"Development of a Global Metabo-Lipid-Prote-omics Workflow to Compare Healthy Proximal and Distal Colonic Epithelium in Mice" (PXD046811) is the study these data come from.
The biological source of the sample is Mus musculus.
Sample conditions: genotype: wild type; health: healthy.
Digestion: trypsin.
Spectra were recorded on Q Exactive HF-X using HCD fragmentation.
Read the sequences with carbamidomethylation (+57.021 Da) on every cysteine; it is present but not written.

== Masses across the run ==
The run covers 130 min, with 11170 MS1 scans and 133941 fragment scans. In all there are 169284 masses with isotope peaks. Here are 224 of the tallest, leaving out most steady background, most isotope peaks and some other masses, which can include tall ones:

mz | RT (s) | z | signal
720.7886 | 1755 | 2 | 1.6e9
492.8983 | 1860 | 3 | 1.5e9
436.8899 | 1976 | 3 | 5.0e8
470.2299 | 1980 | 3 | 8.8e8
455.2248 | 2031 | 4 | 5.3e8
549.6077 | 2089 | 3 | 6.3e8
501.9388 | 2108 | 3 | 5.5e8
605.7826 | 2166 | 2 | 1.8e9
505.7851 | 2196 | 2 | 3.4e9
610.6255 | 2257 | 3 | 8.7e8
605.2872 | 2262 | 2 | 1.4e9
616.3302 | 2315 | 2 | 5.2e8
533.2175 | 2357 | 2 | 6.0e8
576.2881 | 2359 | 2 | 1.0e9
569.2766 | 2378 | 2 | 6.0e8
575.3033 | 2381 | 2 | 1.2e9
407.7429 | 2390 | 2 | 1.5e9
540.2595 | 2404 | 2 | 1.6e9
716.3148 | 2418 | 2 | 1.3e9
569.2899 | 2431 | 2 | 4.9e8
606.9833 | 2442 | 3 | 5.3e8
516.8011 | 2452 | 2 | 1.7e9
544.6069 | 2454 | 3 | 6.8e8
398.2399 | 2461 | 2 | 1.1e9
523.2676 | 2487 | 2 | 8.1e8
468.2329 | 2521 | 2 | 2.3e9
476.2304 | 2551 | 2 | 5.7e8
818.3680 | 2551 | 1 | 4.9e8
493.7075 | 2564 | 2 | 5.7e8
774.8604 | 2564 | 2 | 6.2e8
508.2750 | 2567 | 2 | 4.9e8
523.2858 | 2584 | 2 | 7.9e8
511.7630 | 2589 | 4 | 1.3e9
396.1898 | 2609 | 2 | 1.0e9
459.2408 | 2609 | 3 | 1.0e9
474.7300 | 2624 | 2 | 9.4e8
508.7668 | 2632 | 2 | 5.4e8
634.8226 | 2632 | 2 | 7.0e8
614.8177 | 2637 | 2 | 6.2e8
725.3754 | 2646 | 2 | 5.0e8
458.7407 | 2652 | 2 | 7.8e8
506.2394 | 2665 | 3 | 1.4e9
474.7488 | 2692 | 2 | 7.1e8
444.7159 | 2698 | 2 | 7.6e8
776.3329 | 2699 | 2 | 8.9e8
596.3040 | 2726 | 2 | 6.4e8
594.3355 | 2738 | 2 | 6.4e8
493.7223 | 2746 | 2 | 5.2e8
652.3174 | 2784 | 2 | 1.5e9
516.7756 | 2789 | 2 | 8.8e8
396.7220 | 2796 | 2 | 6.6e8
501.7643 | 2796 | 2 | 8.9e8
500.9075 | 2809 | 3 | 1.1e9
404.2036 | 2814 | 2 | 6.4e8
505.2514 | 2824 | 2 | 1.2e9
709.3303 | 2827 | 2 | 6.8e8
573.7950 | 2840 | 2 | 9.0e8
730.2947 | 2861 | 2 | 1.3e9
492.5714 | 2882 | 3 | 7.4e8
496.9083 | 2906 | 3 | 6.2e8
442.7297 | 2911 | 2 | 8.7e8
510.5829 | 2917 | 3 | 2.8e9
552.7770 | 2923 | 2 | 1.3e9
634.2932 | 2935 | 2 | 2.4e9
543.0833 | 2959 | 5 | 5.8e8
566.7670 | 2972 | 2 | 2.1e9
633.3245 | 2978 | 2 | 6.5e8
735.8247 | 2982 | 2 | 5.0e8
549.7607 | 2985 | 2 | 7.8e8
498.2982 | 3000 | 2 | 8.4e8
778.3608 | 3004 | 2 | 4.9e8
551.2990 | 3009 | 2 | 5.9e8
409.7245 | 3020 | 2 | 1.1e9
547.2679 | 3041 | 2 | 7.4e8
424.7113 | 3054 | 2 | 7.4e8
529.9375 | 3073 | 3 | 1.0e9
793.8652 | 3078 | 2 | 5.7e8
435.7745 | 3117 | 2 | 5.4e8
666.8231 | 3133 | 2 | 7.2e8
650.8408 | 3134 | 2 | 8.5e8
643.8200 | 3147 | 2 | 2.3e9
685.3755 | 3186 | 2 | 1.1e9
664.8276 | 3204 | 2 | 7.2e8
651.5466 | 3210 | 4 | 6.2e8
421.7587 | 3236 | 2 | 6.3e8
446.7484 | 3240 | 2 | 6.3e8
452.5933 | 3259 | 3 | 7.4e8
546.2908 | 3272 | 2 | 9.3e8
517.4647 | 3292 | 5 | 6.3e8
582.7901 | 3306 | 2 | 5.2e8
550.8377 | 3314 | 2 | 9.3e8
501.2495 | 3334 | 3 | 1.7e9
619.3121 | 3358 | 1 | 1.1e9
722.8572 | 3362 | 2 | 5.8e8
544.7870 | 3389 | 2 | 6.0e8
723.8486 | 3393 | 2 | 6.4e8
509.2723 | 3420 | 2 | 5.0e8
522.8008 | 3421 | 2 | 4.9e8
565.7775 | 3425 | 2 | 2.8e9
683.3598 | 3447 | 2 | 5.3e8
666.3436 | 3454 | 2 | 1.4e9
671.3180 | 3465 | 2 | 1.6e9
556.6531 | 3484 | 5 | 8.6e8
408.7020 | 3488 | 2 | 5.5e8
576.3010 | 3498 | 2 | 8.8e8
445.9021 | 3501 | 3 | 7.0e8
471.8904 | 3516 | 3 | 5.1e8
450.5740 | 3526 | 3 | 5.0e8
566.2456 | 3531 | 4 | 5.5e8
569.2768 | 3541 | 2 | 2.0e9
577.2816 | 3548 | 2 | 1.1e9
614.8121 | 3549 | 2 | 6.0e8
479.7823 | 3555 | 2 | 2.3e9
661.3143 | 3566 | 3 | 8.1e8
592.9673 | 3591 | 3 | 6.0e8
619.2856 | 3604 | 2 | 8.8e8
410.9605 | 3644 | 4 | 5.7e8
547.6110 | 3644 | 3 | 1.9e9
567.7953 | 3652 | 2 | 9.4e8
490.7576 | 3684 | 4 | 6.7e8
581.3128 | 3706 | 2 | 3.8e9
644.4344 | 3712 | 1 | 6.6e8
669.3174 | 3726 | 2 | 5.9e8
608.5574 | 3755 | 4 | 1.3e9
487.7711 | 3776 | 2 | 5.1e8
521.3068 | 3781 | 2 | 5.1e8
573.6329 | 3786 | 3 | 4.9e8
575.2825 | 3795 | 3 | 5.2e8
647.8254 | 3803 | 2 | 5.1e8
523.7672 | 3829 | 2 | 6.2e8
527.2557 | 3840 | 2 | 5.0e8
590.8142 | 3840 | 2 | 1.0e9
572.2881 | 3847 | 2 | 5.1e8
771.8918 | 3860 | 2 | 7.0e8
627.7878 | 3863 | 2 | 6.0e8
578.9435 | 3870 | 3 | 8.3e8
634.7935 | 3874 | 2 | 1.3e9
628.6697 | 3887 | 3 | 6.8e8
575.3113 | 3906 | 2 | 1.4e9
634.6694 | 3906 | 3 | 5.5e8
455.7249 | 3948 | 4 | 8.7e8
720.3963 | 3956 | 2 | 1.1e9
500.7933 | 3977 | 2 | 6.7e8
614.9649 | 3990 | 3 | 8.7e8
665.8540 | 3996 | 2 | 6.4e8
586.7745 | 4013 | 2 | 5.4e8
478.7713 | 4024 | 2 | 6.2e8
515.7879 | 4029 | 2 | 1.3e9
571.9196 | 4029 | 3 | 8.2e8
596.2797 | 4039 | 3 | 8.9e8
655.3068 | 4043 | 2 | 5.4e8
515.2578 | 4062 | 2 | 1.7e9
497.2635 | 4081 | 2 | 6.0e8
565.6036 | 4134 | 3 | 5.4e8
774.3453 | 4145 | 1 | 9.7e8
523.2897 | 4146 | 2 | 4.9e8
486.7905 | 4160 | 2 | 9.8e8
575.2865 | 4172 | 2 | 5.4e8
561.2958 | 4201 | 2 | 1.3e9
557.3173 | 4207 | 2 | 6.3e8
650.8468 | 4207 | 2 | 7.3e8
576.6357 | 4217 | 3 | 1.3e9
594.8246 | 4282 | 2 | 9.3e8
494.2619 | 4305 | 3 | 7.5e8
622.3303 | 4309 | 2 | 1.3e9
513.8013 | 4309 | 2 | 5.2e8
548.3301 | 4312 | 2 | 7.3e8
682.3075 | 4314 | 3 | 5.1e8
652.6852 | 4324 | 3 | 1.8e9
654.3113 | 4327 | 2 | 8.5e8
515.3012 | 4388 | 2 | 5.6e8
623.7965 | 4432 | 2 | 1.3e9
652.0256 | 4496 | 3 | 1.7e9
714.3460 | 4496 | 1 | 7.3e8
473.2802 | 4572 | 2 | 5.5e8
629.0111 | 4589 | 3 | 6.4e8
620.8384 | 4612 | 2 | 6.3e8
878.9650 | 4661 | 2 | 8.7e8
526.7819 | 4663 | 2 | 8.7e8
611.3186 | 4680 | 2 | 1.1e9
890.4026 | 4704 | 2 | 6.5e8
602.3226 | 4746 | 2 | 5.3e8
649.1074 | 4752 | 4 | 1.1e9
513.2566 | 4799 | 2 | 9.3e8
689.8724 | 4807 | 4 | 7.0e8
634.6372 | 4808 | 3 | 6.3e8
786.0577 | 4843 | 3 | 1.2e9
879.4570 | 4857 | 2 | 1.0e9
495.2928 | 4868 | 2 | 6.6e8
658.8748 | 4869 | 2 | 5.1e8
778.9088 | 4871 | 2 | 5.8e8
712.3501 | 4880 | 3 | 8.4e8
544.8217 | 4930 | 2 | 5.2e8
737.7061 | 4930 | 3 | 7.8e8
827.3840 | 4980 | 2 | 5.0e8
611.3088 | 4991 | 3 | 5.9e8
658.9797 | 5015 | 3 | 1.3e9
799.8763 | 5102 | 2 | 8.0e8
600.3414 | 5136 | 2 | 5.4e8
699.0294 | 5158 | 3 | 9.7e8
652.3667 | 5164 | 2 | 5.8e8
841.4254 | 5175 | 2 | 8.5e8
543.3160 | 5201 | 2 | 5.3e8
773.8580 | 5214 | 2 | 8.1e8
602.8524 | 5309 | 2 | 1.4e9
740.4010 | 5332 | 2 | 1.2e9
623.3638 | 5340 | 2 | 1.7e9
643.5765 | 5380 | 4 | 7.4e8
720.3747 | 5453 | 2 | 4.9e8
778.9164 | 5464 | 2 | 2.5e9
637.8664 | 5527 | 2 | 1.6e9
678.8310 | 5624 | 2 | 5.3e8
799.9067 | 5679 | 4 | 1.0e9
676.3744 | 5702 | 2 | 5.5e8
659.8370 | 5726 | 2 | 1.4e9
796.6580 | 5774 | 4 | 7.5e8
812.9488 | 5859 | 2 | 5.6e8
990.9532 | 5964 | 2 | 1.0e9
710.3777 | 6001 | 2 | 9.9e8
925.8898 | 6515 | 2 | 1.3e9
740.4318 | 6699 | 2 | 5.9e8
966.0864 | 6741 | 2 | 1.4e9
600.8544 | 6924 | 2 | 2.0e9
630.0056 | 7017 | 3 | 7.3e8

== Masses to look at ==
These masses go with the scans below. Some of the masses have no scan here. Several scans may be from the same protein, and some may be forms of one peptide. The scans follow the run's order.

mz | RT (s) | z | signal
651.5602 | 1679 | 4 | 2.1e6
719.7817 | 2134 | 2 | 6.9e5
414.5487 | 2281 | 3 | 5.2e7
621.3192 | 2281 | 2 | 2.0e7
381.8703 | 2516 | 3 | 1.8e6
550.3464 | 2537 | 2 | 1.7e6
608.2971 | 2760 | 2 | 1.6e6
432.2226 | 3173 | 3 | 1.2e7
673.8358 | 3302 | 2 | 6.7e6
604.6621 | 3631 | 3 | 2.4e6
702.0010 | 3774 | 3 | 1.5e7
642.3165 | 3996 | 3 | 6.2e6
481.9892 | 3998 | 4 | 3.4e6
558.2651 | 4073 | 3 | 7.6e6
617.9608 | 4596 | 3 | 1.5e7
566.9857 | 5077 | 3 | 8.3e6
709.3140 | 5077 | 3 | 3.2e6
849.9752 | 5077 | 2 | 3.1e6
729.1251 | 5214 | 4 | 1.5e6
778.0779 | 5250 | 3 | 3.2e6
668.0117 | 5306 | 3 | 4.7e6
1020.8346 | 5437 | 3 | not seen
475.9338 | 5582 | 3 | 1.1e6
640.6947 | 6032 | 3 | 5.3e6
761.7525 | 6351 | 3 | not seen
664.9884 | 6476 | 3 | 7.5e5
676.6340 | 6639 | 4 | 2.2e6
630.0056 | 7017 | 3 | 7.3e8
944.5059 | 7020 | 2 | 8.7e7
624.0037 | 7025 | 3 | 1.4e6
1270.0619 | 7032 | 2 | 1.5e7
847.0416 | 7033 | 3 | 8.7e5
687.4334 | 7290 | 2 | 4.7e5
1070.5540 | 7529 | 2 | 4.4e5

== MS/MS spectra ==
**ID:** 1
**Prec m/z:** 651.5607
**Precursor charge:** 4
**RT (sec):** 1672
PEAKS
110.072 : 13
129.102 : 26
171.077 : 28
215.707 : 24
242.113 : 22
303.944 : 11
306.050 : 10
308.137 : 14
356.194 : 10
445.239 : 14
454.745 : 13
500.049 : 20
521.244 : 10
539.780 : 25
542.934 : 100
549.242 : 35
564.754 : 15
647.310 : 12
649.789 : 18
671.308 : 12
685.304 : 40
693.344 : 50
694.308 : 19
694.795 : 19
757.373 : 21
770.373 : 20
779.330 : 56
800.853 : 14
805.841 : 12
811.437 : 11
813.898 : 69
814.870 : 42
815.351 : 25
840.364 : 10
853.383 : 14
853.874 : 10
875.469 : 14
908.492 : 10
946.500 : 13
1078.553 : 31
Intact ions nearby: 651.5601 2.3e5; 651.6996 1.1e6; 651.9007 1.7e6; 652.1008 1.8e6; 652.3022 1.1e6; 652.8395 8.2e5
Assignments: 129.102 y1-H2O | 539.780 b11-H2O^2 | 647.310 prec-NH3^4 | 671.308 b7 | 770.373 b8 | 853.383 y15^2 | 1078.553 b11-H2O
Candidates, best first:
1. ADRDAAAVKPTENNEEESASKQDK (60%)
Source protein: Eukaryotic translation initiation factor 5B (Eif5b, Q05D44), if the peptide is right

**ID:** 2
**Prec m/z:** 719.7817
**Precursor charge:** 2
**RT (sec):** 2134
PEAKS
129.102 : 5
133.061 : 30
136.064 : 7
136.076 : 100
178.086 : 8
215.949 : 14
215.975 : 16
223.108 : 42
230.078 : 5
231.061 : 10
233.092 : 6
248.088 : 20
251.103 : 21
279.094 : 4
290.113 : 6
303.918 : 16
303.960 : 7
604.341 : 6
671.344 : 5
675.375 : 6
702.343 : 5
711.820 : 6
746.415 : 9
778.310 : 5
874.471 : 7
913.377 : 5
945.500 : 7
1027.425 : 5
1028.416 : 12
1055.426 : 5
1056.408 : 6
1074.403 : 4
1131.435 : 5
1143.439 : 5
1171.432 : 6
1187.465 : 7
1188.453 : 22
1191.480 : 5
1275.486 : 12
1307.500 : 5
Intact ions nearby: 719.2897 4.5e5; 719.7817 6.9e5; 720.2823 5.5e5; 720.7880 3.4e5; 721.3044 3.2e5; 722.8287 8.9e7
Assignments: 133.061 y1 | 136.076 Imm-Y | 223.108 a2 | 230.078 y2-H2O | 231.061 y2-NH3 | 233.092 b2-H2O | 248.088 y2 | 251.103 b2 | 290.113 b3-H2O | 913.377 b8 | 1028.416 b9 | 1056.408 y8-H2O | 1074.403 y8 | 1131.435 y9 | 1171.432 y10-NH3 | 1188.453 y10 | 1191.480 b10 | 1275.486 y11
Candidates, best first:
1. YSGGNYRDN(+0.98)YDN (90%)
Source protein: RNA-binding protein 3 (Rbm3, O89086)

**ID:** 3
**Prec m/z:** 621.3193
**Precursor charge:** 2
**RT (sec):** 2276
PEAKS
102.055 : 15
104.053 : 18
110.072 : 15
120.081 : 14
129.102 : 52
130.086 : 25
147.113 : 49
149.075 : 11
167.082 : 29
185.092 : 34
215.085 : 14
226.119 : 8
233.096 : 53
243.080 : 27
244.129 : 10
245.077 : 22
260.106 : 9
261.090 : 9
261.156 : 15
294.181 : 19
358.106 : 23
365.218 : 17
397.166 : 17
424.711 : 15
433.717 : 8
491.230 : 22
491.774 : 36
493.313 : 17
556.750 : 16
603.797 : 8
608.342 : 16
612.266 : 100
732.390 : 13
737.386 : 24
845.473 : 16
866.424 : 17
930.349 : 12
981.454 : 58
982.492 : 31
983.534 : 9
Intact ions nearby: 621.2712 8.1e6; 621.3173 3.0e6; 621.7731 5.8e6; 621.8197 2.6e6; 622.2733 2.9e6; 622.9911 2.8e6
Assignments: 102.055 Imm-E | 104.053 Imm-M | 110.072 Imm-H | 129.102 y1-H2O | 130.086 y1-NH3 | 147.113 y1 | 243.080 b2-NH3 | 244.129 y2-NH3 | 260.106 b2 | 261.156 y2 | 397.166 b3 | 491.774 y8^2 | 732.390 y6 | 845.473 y7
Candidates, best first:
1. MQHLEQTLNK (99%)
Source protein: Alpha-1-antitrypsin 1-2 (Serpina1b, P22599) (or a close relative)
Likely interfering peptide: EMDEEDKAFK/2 at m/z 621.27, with 261.090 b2 | 294.181 y2 | 365.218 y3 | 493.313 y4 | 608.342 y5 | 737.386 y6 | 866.424 y7 | 981.454 y8

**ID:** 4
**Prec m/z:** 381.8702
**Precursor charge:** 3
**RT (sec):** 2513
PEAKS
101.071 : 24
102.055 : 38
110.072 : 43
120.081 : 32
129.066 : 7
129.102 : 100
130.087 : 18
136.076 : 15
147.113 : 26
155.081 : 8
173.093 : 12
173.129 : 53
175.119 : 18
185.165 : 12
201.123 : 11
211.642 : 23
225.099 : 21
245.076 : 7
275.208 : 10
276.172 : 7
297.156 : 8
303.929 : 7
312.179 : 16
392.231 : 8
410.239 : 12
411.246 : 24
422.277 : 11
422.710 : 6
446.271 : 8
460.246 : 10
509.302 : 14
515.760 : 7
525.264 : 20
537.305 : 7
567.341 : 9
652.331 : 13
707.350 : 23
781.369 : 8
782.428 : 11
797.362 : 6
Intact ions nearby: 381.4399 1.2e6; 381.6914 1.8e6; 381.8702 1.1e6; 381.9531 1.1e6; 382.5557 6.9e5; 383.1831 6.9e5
Assignments: 110.072 Imm-H | 129.102 y1-H2O | 130.087 y1-NH3 | 136.076 Imm-Y | 147.113 y1 | 185.165 a2 | 422.710 y6^2 | 515.760 y8^2 | 707.350 y5
Candidates, best first:
1. IVSHPYWNK (99%)
Source protein: Chymotrypsin-like elastase family member 1 (Cela1, Q91X79)
Likely interfering peptide: QGKLDEAEDDFKK/4 at m/z 381.44, with 275.208 y2 | 422.277 y3 | 537.305 y4 | 652.331 y5 | 781.369 y6

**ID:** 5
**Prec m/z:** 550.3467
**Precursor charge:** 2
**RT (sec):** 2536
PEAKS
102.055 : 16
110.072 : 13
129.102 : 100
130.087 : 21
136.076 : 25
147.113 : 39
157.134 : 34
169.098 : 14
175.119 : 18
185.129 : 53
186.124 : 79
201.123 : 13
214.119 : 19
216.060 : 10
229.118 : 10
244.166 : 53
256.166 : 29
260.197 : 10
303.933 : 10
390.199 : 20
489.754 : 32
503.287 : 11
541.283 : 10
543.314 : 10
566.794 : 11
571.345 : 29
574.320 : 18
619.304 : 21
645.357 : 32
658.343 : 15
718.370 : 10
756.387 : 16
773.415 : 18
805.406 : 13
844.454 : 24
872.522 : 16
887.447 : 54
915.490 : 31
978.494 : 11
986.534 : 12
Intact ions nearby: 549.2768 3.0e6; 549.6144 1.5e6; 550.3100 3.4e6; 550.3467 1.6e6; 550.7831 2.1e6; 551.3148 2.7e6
Assignments: 129.102 y1-H2O | 130.087 y1-NH3 | 147.113 y1 | 260.197 y2 | 872.522 y8
Candidates, best first:
1. KVNQTVVALK (90%)
Source protein: Ribonuclease H2 subunit B (Rnaseh2b, Q80ZV0)

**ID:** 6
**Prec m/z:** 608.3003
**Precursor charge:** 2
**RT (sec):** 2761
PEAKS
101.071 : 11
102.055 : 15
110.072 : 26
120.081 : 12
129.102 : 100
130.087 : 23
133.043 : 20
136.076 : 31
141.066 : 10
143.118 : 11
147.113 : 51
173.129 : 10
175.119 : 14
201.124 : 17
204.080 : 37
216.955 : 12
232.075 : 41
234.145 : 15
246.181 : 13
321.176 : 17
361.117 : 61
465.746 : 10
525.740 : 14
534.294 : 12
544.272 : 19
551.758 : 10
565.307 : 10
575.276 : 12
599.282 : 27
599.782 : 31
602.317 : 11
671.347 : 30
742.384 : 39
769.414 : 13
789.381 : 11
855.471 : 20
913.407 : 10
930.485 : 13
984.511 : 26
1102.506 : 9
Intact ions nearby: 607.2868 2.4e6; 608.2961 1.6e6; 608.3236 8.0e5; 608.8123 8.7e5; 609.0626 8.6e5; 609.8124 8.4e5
Assignments: 102.055 Imm-E | 110.072 Imm-H | 129.102 y1-H2O | 130.087 y1-NH3 | 133.043 a1 | 147.113 y1 | 204.080 a2 | 232.075 b2 | 234.145 y2 | 321.176 y3 | 361.117 b3 | 599.282 prec-H2O^2 | 599.782 prec-NH3^2 | 671.347 y6 | 742.384 y7 | 855.471 y8 | 984.511 y9
Candidates, best first:
1. CAEIAHNVSSK (90%)
Source protein: Large ribosomal subunit protein eL32 (Rpl32, P62911)

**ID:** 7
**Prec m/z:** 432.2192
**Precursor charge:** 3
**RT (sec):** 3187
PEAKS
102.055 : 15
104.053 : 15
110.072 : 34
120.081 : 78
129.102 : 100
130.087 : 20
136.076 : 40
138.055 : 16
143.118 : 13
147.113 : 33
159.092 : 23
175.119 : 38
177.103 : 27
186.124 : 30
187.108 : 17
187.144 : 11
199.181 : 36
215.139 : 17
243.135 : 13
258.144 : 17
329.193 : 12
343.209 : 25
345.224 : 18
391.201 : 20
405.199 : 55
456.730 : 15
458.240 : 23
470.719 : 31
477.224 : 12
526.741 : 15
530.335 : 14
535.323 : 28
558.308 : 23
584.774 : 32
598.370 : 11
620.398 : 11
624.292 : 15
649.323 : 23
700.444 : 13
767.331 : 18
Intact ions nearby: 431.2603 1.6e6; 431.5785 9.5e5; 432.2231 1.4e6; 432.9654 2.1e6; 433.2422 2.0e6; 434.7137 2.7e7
Assignments: 104.053 Imm-M | 110.072 Imm-H | 120.081 Imm-F | 175.119 y1 | 477.224 y4 | 526.741 y9^2 | 624.292 y5
Candidates, best first:
1. KLGFSHFGNMR at M+1 (70%)
Source protein: Liprin-beta-2 (Ppfibp2, O35711), if the peptide is right

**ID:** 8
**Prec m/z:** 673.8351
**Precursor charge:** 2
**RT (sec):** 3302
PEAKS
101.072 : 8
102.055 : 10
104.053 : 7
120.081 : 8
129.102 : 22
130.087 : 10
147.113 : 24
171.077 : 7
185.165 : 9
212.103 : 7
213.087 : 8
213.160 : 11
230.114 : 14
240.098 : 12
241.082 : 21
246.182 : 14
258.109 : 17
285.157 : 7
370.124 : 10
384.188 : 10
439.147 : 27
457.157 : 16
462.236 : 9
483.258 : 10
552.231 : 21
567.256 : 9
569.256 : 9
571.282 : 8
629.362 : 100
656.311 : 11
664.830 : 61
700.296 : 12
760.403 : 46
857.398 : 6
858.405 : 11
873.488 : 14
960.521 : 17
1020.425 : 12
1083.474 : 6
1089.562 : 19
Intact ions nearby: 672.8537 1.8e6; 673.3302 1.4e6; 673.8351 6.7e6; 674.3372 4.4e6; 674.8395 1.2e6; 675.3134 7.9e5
Assignments: 101.072 a1 | 102.055 Imm-E | 104.053 Imm-M | 129.102 y1-H2O | 130.087 y1-NH3 | 147.113 y1 | 230.114 a2 | 240.098 b2-H2O | 241.082 b2-NH3 | 246.182 y2 | 258.109 b2 | 370.124 b3-NH3 | 384.188 int PSQA | 457.157 b4-NH3 | 483.258 int PSQAV | 569.256 b5-H2O | 629.362 y6 | 664.830 prec-H2O^2 | 700.296 b6-H2O | 760.403 y7 | 873.488 y8 | 960.521 y9 | 1083.474 b10-H2O | 1089.562 y10
Candidates, best first:
1. QEESLMPSQAVK (99%)
Source protein: EH domain-containing protein 1 (Ehd1, Q9WVK4)

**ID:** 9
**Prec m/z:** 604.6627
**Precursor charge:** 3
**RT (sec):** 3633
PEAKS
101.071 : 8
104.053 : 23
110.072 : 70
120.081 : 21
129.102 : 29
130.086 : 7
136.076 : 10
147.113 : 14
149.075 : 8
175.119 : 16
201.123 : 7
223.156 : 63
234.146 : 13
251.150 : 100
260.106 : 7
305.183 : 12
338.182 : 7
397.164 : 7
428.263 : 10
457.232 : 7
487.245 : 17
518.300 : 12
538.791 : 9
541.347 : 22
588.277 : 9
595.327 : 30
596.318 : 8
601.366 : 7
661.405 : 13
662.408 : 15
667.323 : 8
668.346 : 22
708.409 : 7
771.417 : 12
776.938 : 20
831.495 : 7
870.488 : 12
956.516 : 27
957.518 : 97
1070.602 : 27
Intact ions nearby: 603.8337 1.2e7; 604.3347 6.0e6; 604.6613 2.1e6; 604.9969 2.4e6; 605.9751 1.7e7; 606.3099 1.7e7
Relative to scan 3, the neutral mass is about 570.34 Da heavier. Recurring here: that scan's b2, b3 and y1. Shifted by that mass, divided by the ion's charge: that scan's y2 to 831.495 (y7 here), y8^2 to 776.938 (y13^2 here).
Assignments: 101.071 Imm-Q | 104.053 Imm-M | 110.072 Imm-H | 129.102 y1-H2O | 130.086 y1-NH3 | 147.113 y1 | 234.146 y2 | 260.106 b2 | 397.164 b3 | 708.409 y12^2 | 776.938 y13^2 | 831.495 y7
Candidates, best first:
1. MQHLEQTLNKELISK (90%)
Source protein: Alpha-1-antitrypsin 1-2 (Serpina1b, P22599) (or a close relative)

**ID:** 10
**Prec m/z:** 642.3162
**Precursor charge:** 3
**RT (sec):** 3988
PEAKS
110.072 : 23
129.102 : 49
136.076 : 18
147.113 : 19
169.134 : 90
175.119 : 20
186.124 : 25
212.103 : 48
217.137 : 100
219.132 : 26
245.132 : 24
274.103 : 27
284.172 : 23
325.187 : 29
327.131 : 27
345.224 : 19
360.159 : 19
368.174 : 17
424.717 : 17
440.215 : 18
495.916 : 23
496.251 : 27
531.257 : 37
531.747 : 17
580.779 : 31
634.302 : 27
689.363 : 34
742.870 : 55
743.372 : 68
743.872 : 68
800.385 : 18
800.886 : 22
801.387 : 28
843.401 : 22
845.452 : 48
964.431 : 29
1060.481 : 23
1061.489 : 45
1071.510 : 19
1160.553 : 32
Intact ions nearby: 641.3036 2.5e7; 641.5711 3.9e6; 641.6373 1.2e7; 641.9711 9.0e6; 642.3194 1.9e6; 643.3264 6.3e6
Assignments: 110.072 Imm-H | 175.119 y1 | 424.717 b7^2 | 634.302 y5 | 964.431 y8 | 1060.481 y9-NH3
Candidates, best first:
1. HKQEDIPISGWAVECR (90%)
Source protein: Propionyl-CoA carboxylase alpha chain, mitochondrial (Pcca, Q91ZA3)

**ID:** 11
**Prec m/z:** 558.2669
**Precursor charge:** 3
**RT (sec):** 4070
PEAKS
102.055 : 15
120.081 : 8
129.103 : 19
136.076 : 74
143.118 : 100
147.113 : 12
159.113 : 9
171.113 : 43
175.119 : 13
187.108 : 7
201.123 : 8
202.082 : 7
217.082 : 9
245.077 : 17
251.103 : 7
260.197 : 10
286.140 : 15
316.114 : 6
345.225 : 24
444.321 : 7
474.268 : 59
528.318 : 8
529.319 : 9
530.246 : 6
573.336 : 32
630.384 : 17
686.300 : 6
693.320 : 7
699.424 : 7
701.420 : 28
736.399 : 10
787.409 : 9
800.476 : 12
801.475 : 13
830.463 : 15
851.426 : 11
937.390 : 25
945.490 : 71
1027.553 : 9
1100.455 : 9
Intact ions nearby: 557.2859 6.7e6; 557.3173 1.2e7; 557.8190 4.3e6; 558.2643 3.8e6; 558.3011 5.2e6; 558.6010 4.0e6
Assignments: 102.055 Imm-E | 136.076 Imm-Y | 175.119 y1 | 286.140 int VEG | 345.225 y3 | 474.268 y4 | 573.336 y5 | 693.320 b6 | 736.399 y6 | 851.426 y7 | 937.390 b8 | 1100.455 b9
Candidates, best first:
1. KDQGTYEDYVEGLR (99%)
Source protein: Myosin light polypeptide 6 (Myl6, Q60605)

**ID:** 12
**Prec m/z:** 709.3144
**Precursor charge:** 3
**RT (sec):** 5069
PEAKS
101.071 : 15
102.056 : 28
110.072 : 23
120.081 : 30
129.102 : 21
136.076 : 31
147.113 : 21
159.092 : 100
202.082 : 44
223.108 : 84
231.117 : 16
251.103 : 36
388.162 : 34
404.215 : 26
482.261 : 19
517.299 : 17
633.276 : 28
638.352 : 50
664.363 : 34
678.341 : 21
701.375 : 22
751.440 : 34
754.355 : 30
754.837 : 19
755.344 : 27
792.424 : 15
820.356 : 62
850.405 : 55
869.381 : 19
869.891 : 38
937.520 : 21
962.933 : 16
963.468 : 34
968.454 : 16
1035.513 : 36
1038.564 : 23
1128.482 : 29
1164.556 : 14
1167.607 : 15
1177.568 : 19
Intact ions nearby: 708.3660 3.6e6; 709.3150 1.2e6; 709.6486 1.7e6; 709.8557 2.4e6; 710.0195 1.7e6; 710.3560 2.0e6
Assignments: 110.072 Imm-H | 136.076 Imm-Y | 159.092 Imm-W | 202.082 b2 | 231.117 int VM | 388.162 b3 | 633.276 y10^2 | 754.355 y6 | 754.837 y13^2 | 755.344 y13^2 M+1 | 820.356 y14^2 | 869.381 y7 | 869.891 y15^2 | 962.933 y16^2 | 968.454 y8 | 1128.482 y9
Candidates, best first:
1. SNWVMTAAHCVDSPMTYR (99%)
Source protein: Chymotrypsin-like elastase family member 1 (Cela1, Q91X79)

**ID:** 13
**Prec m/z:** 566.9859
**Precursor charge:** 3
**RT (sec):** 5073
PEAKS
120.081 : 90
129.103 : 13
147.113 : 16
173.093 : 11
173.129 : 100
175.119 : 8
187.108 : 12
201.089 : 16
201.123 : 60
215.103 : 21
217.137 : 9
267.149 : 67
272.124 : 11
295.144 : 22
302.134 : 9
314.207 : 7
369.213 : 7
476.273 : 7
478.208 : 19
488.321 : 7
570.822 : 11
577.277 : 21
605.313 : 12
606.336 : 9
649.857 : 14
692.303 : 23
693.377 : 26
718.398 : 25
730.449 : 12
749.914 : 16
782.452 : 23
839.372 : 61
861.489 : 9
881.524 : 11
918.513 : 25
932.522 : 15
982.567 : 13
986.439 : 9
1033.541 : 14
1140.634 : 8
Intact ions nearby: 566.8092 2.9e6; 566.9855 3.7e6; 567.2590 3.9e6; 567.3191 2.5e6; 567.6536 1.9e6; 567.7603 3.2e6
Assignments: 129.103 y1-H2O | 147.113 y1 | 173.129 a2 | 201.123 b2 | 314.207 b3 | 570.822 y12^2 | 606.336 y13^2 | 649.857 y14^2 | 693.377 y15^2 | 749.914 y16^2 | 782.452 y8 | 881.524 y9 | 982.567 y10 | 1140.634 y12
Candidates, best first:
1. SLLSSASATVGHGLTAVK (99%)
Source protein: Protein Noxp20 (Fam114a1, Q9D281)
Likely interfering peptide: FFFDVGCNK/2 at m/z 567.26, with 295.144 b2 | 478.208 y4 | 577.277 y5 | 692.303 y6 | 839.372 y7 | 986.439 y8

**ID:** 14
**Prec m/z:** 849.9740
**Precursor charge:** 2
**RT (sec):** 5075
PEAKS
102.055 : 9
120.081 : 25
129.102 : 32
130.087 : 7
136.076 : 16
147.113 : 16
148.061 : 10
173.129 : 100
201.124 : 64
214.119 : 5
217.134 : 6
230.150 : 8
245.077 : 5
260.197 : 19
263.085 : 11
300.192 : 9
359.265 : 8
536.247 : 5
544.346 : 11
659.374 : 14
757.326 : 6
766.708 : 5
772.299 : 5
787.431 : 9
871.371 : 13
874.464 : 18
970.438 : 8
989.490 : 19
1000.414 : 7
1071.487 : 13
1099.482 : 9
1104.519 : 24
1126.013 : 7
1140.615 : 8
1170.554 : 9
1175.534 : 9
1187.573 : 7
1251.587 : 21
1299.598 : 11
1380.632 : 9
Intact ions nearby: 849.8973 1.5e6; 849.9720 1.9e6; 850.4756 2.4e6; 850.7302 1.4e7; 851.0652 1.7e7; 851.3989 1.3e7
Same neutral mass as scan 13, at another charge and at about the same time. Recurring here: that scan's b2, y1 and y12.
Assignments: 129.102 y1-H2O | 130.087 y1-NH3 | 147.113 y1 | 173.129 a2 | 201.124 b2 | 300.192 y3-NH3 | 1140.615 y12
Candidates, best first:
1. SLLSSASATVGHGLTAVK (60%)
2. AAALRAEITDAEGLGLK (15%)
The fragments do not clearly separate these candidates.
Source protein: Protein Noxp20 (Fam114a1, Q9D281), if the peptide is right

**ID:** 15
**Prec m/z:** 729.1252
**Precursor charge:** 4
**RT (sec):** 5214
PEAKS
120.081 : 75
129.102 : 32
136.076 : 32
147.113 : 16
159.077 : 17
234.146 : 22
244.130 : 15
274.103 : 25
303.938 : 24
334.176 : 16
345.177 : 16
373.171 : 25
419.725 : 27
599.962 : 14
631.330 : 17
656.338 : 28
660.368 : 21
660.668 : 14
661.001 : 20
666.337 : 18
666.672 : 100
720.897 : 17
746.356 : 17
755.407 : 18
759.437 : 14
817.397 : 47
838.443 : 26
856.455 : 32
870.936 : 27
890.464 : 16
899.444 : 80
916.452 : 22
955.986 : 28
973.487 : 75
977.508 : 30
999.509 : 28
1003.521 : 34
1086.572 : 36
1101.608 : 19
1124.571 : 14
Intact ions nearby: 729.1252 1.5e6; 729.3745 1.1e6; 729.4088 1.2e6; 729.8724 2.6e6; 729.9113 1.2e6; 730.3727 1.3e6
Assignments: 120.081 Imm-F | 129.102 y1-H2O | 147.113 y1 | 234.146 y2 | 345.177 y3-H2O | 419.725 b8-H2O^2 | 599.962 y17^3 | 656.338 b6 | 755.407 b7 | 838.443 b8-H2O | 856.455 b8 | 870.936 y16^2 | 899.444 y17^2 | 955.986 y18^2 | 1003.521 b9
Candidates, best first:
1. RLAAEDVTFIGPDTHAIQAMGDKIESK (90%)
Source protein: Propionyl-CoA carboxylase alpha chain, mitochondrial (Pcca, Q91ZA3)
Likely interfering peptide: GIYFSMVSVQAGAK/2 at m/z 729.37, with 334.176 b3 | 660.368 y7 | 759.437 y8 | 977.508 y10

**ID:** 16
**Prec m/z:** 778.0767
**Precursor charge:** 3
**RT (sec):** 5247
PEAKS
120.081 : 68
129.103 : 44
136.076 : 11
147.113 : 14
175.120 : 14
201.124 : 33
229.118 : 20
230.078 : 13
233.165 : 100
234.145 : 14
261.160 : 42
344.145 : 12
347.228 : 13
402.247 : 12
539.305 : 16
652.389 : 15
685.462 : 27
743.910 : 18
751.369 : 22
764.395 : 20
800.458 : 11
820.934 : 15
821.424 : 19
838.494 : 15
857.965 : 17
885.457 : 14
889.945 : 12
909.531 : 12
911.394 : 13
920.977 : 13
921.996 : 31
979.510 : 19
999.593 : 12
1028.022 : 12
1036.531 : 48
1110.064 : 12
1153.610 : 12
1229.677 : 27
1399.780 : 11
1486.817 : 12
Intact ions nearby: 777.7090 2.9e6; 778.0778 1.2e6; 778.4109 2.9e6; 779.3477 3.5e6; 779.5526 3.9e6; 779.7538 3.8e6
Assignments: 120.081 Imm-F | 129.103 y1-H2O | 147.113 y1 | 201.124 int LS | 229.118 int DL | 230.078 int NN(+0.98) | 233.165 a2 | 234.145 y2 | 261.160 b2 | 347.228 y3 | 685.462 y6 | 743.910 y14^2 | 800.458 y15^2 | 857.965 y16^2 | 921.996 y18^2 | 979.510 y19^2 | 999.593 y9 | 1028.022 y20-NH3^2 | 1036.531 y20^2 | 1110.064 y21^2 | 1229.677 y11 | 1399.780 y13 | 1486.817 y14
Candidates, best first:
1. IFNN(+0.98)GADLSGITEENAPLKLSK (98%)
Source protein: Alpha-1-antitrypsin 1-2 (Serpina1b, P22599) (or a close relative)

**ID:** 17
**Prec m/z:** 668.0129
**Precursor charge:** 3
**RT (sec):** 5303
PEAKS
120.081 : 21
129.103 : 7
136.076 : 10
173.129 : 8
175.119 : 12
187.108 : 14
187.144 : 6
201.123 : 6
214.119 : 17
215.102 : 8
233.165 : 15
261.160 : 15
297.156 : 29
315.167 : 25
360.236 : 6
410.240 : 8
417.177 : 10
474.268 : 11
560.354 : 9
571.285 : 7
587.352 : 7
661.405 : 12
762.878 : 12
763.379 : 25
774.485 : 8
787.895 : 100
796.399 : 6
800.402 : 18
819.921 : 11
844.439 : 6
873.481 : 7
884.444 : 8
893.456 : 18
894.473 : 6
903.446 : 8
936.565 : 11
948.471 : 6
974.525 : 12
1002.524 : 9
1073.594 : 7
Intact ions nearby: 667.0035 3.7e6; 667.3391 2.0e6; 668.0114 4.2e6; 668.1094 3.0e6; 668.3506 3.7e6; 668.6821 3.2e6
Assignments: 120.081 Imm-F | 175.119 y1 | 214.119 b2 | 297.156 b3-H2O | 315.167 b3 | 410.240 b4-H2O | 417.177 int PGFD | 474.268 y4 | 571.285 y5-H2O | 787.895 y15^2 | 844.439 y16^2 | 903.446 y8 | 1002.524 y9
Candidates, best first:
1. VNTIPGFDGVVKDADEAVR (90%)
Source protein: Propionyl-CoA carboxylase alpha chain, mitochondrial (Pcca, Q91ZA3)

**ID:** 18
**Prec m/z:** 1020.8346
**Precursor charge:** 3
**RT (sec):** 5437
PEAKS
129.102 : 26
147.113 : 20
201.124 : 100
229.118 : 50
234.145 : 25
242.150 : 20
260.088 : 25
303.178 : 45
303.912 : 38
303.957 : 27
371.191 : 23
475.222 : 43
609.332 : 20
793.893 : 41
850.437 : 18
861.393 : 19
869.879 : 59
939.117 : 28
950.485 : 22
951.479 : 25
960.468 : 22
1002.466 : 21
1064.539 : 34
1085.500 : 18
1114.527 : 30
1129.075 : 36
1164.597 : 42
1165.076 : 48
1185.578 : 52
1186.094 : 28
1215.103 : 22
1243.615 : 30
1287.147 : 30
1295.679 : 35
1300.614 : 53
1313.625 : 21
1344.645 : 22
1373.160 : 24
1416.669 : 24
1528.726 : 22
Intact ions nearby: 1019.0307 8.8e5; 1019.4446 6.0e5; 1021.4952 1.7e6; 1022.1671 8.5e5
Assignments: 201.124 a2 | 229.118 b2 | 260.088 int SGD | 303.178 y2 | 475.222 y4 | 793.893 y15^2 | 850.437 y16^2 | 861.393 y8 | 950.485 y18^2 | 960.468 y9 | 1064.539 y20^2 | 1129.075 y21^2 | 1164.597 y22^2 | 1215.103 y23^2 | 1243.615 y24^2 | 1287.147 y25^2 | 1300.614 y12 | 1313.625 b27-NH3^2 | 1344.645 y26^2 | 1373.160 y27^2 | 1416.669 y28^2
Candidates, best first:
1. DLSGDSGTAEDLSLLSAKPQDVGTLDGDQR (90%)
Source protein: Opioid growth factor receptor (Ogfr, Q99PG2)

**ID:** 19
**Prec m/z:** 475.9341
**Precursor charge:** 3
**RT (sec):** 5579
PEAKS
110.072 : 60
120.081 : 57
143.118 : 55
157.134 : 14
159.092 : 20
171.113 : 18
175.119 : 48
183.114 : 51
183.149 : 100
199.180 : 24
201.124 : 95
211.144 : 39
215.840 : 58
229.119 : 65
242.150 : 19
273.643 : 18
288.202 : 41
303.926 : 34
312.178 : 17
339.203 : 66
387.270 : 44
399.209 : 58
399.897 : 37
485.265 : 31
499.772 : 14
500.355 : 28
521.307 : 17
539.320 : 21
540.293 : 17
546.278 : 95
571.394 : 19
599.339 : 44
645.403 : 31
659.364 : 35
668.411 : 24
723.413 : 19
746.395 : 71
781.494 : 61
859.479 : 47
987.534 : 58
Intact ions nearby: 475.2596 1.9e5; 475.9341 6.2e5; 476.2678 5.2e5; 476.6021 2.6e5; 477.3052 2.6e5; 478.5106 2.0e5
Assignments: 110.072 Imm-H | 120.081 Imm-F | 175.119 y1 | 183.149 int PI-CO | 201.124 a2 | 211.144 int PI | 229.119 b2 | 242.150 int IQ | 273.643 y4^2 | 312.178 y2 | 339.203 int PIQ | 399.209 y3 | 399.897 y10^3 | 485.265 y8-H2O^2 | 539.320 int PIQLS | 546.278 y4 | 599.339 y10^2 | 659.364 y5 | 746.395 y6 | 859.479 y7 | 987.534 y8
Candidates, best first:
1. LDPIQLSIFSHR (99%)
Source protein: 5-oxoprolinase (Oplah, Q8K010)

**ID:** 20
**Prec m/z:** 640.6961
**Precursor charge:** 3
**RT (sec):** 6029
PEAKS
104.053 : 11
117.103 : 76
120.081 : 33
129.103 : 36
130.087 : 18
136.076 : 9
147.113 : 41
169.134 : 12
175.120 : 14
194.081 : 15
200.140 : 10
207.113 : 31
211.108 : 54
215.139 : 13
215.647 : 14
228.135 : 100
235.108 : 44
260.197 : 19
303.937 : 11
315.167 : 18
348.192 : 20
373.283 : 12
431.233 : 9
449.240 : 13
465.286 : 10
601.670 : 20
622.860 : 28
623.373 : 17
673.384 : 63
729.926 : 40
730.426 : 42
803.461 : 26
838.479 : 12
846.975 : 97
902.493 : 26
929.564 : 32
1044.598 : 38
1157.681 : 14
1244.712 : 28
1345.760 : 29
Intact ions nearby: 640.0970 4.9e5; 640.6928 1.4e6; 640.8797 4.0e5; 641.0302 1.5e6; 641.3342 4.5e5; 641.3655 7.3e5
Assignments: 120.081 Imm-F | 129.103 y1-H2O | 130.087 y1-NH3 | 147.113 y1 | 200.140 a2 | 207.113 int SF-CO | 211.108 b2-NH3 | 215.139 int LT | 228.135 b2 | 235.108 int SF | 260.197 y2 | 315.167 b3 | 348.192 int SFL | 373.283 y3 | 449.240 int SFLT | 465.286 y8^2 | 622.860 y11^2 | 673.384 y12^2 | 729.926 y13^2 | 730.426 y13^2 M+1 | 803.461 y14^2 | 846.975 y15^2 | 902.493 y16-NH3^2 | 929.564 y8 | 1044.598 y9 | 1157.681 y10 | 1244.712 y11 | 1345.760 y12
Candidates, best first:
1. VQSFLTSLDGEKLELLK (99%)
Source protein: Protein Noxp20 (Fam114a1, Q9D281)

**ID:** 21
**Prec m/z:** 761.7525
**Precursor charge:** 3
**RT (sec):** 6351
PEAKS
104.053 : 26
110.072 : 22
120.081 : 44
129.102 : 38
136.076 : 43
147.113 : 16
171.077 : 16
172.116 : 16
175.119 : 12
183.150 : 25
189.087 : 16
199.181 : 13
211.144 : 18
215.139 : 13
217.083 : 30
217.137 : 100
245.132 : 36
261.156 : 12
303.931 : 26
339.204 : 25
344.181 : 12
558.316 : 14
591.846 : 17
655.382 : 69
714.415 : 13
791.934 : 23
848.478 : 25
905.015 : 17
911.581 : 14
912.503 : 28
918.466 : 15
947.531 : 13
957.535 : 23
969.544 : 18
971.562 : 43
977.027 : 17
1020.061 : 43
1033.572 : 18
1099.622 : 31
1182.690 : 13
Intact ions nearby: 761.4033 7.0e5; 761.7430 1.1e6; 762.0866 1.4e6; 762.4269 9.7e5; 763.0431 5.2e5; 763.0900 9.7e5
Assignments: 104.053 Imm-M | 110.072 Imm-H | 120.081 Imm-F | 129.102 y1-H2O | 147.113 y1 | 215.139 int LT | 217.137 a2 | 245.132 b2 | 261.156 y2 | 344.181 int LTE | 714.415 y6 | 791.934 y14^2 | 848.478 y15^2 | 905.015 y16^2 | 957.535 y9 | 969.544 y17^2 | 1020.061 y18^2
Candidates, best first:
1. MLTELLFELHVAATPDKLNK (90%)
Source protein: Protein Noxp20 (Fam114a1, Q9D281)

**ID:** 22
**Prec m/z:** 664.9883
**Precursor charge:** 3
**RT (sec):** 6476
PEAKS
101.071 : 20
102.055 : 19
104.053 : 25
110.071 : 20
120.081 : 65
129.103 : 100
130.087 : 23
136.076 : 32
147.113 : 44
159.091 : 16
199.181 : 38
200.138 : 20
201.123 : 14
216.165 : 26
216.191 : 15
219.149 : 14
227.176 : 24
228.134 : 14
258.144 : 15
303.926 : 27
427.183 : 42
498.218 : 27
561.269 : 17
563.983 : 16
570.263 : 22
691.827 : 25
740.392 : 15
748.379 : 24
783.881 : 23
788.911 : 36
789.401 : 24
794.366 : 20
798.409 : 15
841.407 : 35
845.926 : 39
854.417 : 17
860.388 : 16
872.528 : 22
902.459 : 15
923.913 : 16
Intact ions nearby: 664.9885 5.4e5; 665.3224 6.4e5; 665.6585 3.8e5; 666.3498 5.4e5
Assignments: 101.071 Imm-Q | 102.055 Imm-E | 104.053 Imm-M | 120.081 Imm-F | 129.103 y1-H2O | 130.087 y1-NH3 | 147.113 y1 | 159.091 Imm-W | 201.123 int SI | 258.144 y2-NH3 | 427.183 b4 | 498.218 b5 | 561.269 y8-H2O^2 | 570.263 y8^2 | 691.827 y10^2 | 748.379 y11^2 | 783.881 y12^2 | 794.366 b13^2 | 841.407 y13^2 | 854.417 b8 | 923.913 b15^2
Candidates, best first:
1. (-17.03)-QSIDALKDWFRDEMQK (90%)
Source protein: Eukaryotic translation initiation factor 5B (Eif5b, Q05D44)

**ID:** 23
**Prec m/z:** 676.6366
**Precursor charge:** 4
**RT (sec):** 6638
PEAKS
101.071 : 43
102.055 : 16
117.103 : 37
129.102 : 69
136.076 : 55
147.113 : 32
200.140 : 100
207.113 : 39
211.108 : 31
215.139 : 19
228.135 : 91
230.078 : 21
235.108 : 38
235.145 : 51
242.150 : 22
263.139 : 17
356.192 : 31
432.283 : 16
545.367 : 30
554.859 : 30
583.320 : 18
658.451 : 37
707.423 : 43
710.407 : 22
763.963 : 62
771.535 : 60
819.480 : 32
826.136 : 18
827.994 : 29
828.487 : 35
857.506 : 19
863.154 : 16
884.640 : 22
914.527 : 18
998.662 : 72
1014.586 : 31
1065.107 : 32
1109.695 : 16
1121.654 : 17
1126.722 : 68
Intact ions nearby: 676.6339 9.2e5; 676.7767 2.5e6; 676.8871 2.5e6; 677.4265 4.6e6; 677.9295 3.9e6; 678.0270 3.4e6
Against scan 20, the neutral mass is about 783.45 Da heavier. Shared peaks include that scan's b2 and y1. Shifted by that mass, divided by the ion's charge: that scan's y11^2 to 1014.586 (y18^2 here), y12^2 to 1065.107 (y19^2 here), y13^2 to 1121.654 (y20^2 here).
Assignments: 101.071 Imm-Q | 102.055 Imm-E | 129.102 y1-H2O | 147.113 y1 | 200.140 a2 | 211.108 b2-NH3 | 228.135 b2 | 710.407 y19^3 | 826.136 y22^3 | 914.527 y16^2 | 1014.586 y18^2 | 1065.107 y19^2 | 1121.654 y20^2
Candidates, best first:
1. VQSFLTSLDGEKLELLKNDLISIK (90%)
Source protein: Protein Noxp20 (Fam114a1, Q9D281)

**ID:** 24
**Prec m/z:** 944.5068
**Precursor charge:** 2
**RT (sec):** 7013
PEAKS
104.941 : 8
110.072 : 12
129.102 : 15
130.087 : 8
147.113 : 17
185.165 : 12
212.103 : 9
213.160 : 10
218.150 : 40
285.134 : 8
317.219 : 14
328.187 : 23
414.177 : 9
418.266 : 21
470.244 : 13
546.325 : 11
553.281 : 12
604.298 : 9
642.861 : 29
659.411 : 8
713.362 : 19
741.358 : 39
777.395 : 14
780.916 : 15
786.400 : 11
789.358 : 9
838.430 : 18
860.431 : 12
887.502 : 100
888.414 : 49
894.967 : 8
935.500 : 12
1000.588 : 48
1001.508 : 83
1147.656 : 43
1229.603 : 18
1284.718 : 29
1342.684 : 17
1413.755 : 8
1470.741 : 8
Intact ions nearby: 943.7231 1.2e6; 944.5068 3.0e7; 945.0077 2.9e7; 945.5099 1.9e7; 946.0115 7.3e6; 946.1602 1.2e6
Assignments: 110.072 Imm-H | 129.102 y1-H2O | 130.087 y1-NH3 | 147.113 y1 | 185.165 a2 | 213.160 b2 | 218.150 y2 | 285.134 int HF | 317.219 y3 | 328.187 b3 | 414.177 int FEH | 418.266 y4 | 470.244 int PMLQ | 546.325 y5 | 604.298 b5 | 642.861 y11^2 | 659.411 y6 | 713.362 a6 | 741.358 b6 | 777.395 b13-H2O^2 | 780.916 y13^2 | 786.400 b13^2 | 838.430 y14^2 | 887.502 y8 | 894.967 y15^2 | 935.500 prec-H2O^2 | 1000.588 y9 | 1001.508 b8 | 1147.656 y10 | 1229.603 b10 | 1284.718 y11 | 1342.684 b11 | 1413.755 y12 | 1470.741 b12
Candidates, best first:
1. VLDFEHFLPMLQTVAK (99%)
Source protein: Myosin light polypeptide 6 (Myl6, Q60605)

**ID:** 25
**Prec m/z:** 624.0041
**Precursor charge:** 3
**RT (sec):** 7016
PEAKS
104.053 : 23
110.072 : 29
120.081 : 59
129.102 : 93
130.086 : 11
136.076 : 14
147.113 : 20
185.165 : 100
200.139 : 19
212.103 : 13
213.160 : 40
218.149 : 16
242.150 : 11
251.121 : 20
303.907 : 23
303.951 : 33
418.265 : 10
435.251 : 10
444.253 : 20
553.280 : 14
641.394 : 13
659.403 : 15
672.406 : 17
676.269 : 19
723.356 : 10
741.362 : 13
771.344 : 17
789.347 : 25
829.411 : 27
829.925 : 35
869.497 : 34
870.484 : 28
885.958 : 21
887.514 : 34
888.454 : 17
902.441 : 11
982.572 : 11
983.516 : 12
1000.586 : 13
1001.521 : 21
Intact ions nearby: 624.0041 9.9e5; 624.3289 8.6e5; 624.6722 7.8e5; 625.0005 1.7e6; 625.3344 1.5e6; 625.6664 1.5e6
Assignments: none made
Candidates, best first: no peptide assigned

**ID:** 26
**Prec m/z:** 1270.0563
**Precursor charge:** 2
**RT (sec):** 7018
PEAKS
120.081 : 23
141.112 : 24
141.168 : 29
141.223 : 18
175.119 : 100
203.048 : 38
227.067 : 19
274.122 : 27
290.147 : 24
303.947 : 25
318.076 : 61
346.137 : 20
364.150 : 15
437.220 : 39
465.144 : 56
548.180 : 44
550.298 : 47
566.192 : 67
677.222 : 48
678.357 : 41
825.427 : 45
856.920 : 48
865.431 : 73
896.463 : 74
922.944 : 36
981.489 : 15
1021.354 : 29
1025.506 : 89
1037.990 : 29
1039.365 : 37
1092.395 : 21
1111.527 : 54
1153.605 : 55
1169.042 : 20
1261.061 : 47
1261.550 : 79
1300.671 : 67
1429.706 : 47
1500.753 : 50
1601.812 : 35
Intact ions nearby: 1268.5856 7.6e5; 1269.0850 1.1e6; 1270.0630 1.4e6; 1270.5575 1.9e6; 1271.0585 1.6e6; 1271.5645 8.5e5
Assignments: 120.081 Imm-F | 175.119 y1 | 203.048 b1 | 290.147 y2 | 318.076 b2 | 364.150 int DFT | 465.144 b3 | 548.180 b4-H2O | 550.298 y4 | 566.192 b4 | 677.222 b5-H2O | 678.357 y5 | 825.427 y6 | 856.920 y14-NH3^2 | 865.431 y14^2 | 896.463 y7 | 922.944 y15^2 | 1021.354 b8-H2O | 1025.506 y8 | 1037.990 y17^2 | 1039.365 b8 | 1092.395 b9-H2O | 1111.527 y18^2 | 1153.605 y9 | 1169.042 y19^2 | 1261.061 prec-H2O^2 | 1261.550 prec-NH3^2 | 1300.671 y10 | 1429.706 y11 | 1500.753 y12 | 1601.812 y13
Candidates, best first:
1. (+42.01)-CDFTEDQTAEFKEAFQLFDR (99%)
Source protein: Myosin light polypeptide 6 (Myl6, Q60605)

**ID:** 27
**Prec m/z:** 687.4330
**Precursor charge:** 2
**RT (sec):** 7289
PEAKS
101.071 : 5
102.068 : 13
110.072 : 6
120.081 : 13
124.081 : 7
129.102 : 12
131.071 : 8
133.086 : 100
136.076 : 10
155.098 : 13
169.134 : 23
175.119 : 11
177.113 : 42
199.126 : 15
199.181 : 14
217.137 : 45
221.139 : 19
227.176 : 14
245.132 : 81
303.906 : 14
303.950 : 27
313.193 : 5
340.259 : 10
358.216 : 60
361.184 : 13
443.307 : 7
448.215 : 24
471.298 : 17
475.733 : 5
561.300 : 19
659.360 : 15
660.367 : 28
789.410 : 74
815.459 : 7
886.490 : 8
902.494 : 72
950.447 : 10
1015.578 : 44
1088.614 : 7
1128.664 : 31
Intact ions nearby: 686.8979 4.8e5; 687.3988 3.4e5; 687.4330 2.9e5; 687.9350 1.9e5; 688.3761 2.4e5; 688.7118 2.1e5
Assignments: none made
Candidates, best first: no peptide assigned
Several fragments fit a peptide of similar m/z: LMLLLEVISGER/2 at m/z 686.90, with 175.119 y1 | 245.132 b2 | 358.216 b3 | 361.184 y3 | 448.215 y4 | 471.298 b4 | 561.300 y5 | 660.367 y6 | 789.410 y7 | 902.494 y8 | 1015.578 y9 | 1128.664 y10

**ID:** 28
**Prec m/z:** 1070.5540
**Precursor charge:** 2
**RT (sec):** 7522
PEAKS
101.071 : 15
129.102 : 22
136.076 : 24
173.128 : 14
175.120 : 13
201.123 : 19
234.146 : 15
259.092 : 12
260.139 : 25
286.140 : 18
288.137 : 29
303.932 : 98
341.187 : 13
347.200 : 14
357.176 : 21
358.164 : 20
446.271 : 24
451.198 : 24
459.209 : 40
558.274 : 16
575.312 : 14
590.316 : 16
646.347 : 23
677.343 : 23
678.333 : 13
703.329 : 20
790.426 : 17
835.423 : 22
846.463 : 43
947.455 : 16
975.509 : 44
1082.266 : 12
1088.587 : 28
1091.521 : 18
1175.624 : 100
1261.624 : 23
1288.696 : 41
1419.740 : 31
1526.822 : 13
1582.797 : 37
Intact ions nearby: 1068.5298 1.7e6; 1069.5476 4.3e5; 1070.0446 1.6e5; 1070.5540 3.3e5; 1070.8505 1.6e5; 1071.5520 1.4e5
Assignments: 136.076 Imm-Y | 173.128 a2 | 175.120 y1 | 201.123 b2 | 259.092 int EE | 347.200 y3 | 446.271 y4 | 459.209 b4 | 558.274 b5 | 575.312 y5 | 646.347 y6 | 703.329 b6-H2O | 846.463 y8 | 947.455 b8-H2O | 975.509 y9 | 1088.587 y10 | 1175.624 y11 | 1288.696 y12 | 1419.740 y13 | 1582.797 y14
Candidates, best first:
1. TVEEVYMLSIESLAEVTAR (90%)
Source protein: Protein Noxp20 (Fam114a1, Q9D281)

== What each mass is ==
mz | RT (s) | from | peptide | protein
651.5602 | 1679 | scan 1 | ADRDAAAVKPTENNEEESASKQDK (uncertain) | Eif5b, if the peptide is right
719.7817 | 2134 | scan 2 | YSGGNYRDN(+0.98)YDN | Rbm3
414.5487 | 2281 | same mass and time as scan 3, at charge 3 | MQHLEQTLNK | Serpina1b (or a close relative)
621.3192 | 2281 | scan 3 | MQHLEQTLNK | Serpina1b (or a close relative)
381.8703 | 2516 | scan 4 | IVSHPYWNK | Cela1
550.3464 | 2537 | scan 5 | KVNQTVVALK | Rnaseh2b
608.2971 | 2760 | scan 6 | CAEIAHNVSSK | Rpl32
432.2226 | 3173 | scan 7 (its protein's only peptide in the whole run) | KLGFSHFGNMR at M+1 (uncertain) | Ppfibp2, if the peptide is right (rests on one peptide)
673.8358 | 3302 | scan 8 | QEESLMPSQAVK | Ehd1
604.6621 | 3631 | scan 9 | MQHLEQTLNKELISK | Serpina1b (or a close relative)
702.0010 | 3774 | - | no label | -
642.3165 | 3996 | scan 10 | HKQEDIPISGWAVECR | Pcca
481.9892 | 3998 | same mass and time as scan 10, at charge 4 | HKQEDIPISGWAVECR | Pcca
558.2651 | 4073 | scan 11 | KDQGTYEDYVEGLR | Myl6
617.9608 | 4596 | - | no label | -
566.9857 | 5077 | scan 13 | SLLSSASATVGHGLTAVK | Fam114a1
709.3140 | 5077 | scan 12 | SNWVMTAAHCVDSPMTYR | Cela1
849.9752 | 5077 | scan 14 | SLLSSASATVGHGLTAVK (uncertain) | Fam114a1, if the peptide is right
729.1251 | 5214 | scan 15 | RLAAEDVTFIGPDTHAIQAMGDKIESK | Pcca
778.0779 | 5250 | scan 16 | IFNN(+0.98)GADLSGITEENAPLKLSK | Serpina1b (or a close relative)
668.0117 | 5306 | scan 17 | VNTIPGFDGVVKDADEAVR | Pcca
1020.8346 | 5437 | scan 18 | DLSGDSGTAEDLSLLSAKPQDVGTLDGDQR | Ogfr
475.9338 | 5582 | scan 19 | LDPIQLSIFSHR | Oplah
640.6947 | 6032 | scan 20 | VQSFLTSLDGEKLELLK | Fam114a1
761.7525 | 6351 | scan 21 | MLTELLFELHVAATPDKLNK | Fam114a1
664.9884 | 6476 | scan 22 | (-17.03)-QSIDALKDWFRDEMQK | Eif5b
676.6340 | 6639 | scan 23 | VQSFLTSLDGEKLELLKNDLISIK | Fam114a1
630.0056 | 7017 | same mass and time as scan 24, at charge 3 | VLDFEHFLPMLQTVAK | Myl6
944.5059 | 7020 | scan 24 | VLDFEHFLPMLQTVAK | Myl6
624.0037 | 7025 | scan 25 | no label | -
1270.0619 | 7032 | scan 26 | (+42.01)-CDFTEDQTAEFKEAFQLFDR | Myl6
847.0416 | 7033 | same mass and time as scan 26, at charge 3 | (+42.01)-CDFTEDQTAEFKEAFQLFDR | Myl6
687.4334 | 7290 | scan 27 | no label | -
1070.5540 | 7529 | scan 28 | TVEEVYMLSIESLAEVTAR | Fam114a1

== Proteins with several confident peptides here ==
- Scans 3, 9 and 16: 3 peptides of Alpha-1-antitrypsin 1-2 (Serpina1b, P22599). These scans cover residues 278-292 and 329-350 of its 413 residues. Each could also come from a close relative.
- Scans 4 and 12: 2 peptides of Chymotrypsin-like elastase family member 1 (Cela1, Q91X79). These scans cover residues 63-80 and 103-111 of its 266 residues.
- Scans 10, 15 and 17: 3 peptides of Propionyl-CoA carboxylase alpha chain, mitochondrial (Pcca, Q91ZA3). These scans cover residues 151-177, 185-203 and 380-395 of its 724 residues.
- Scans 11, 24 and 26: 3 peptides of Myosin light polypeptide 6 (Myl6, Q60605). These scans cover residues 2-21, 64-79 and 81-94 of its 151 residues.
- Scans 13, 20, 21, 23 and 28: 5 peptides of Protein Noxp20 (Fam114a1, Q9D281). These scans cover residues 136-153, 317-340, 369-388 and 440-458 of its 569 residues. Scan 14 may belong here too.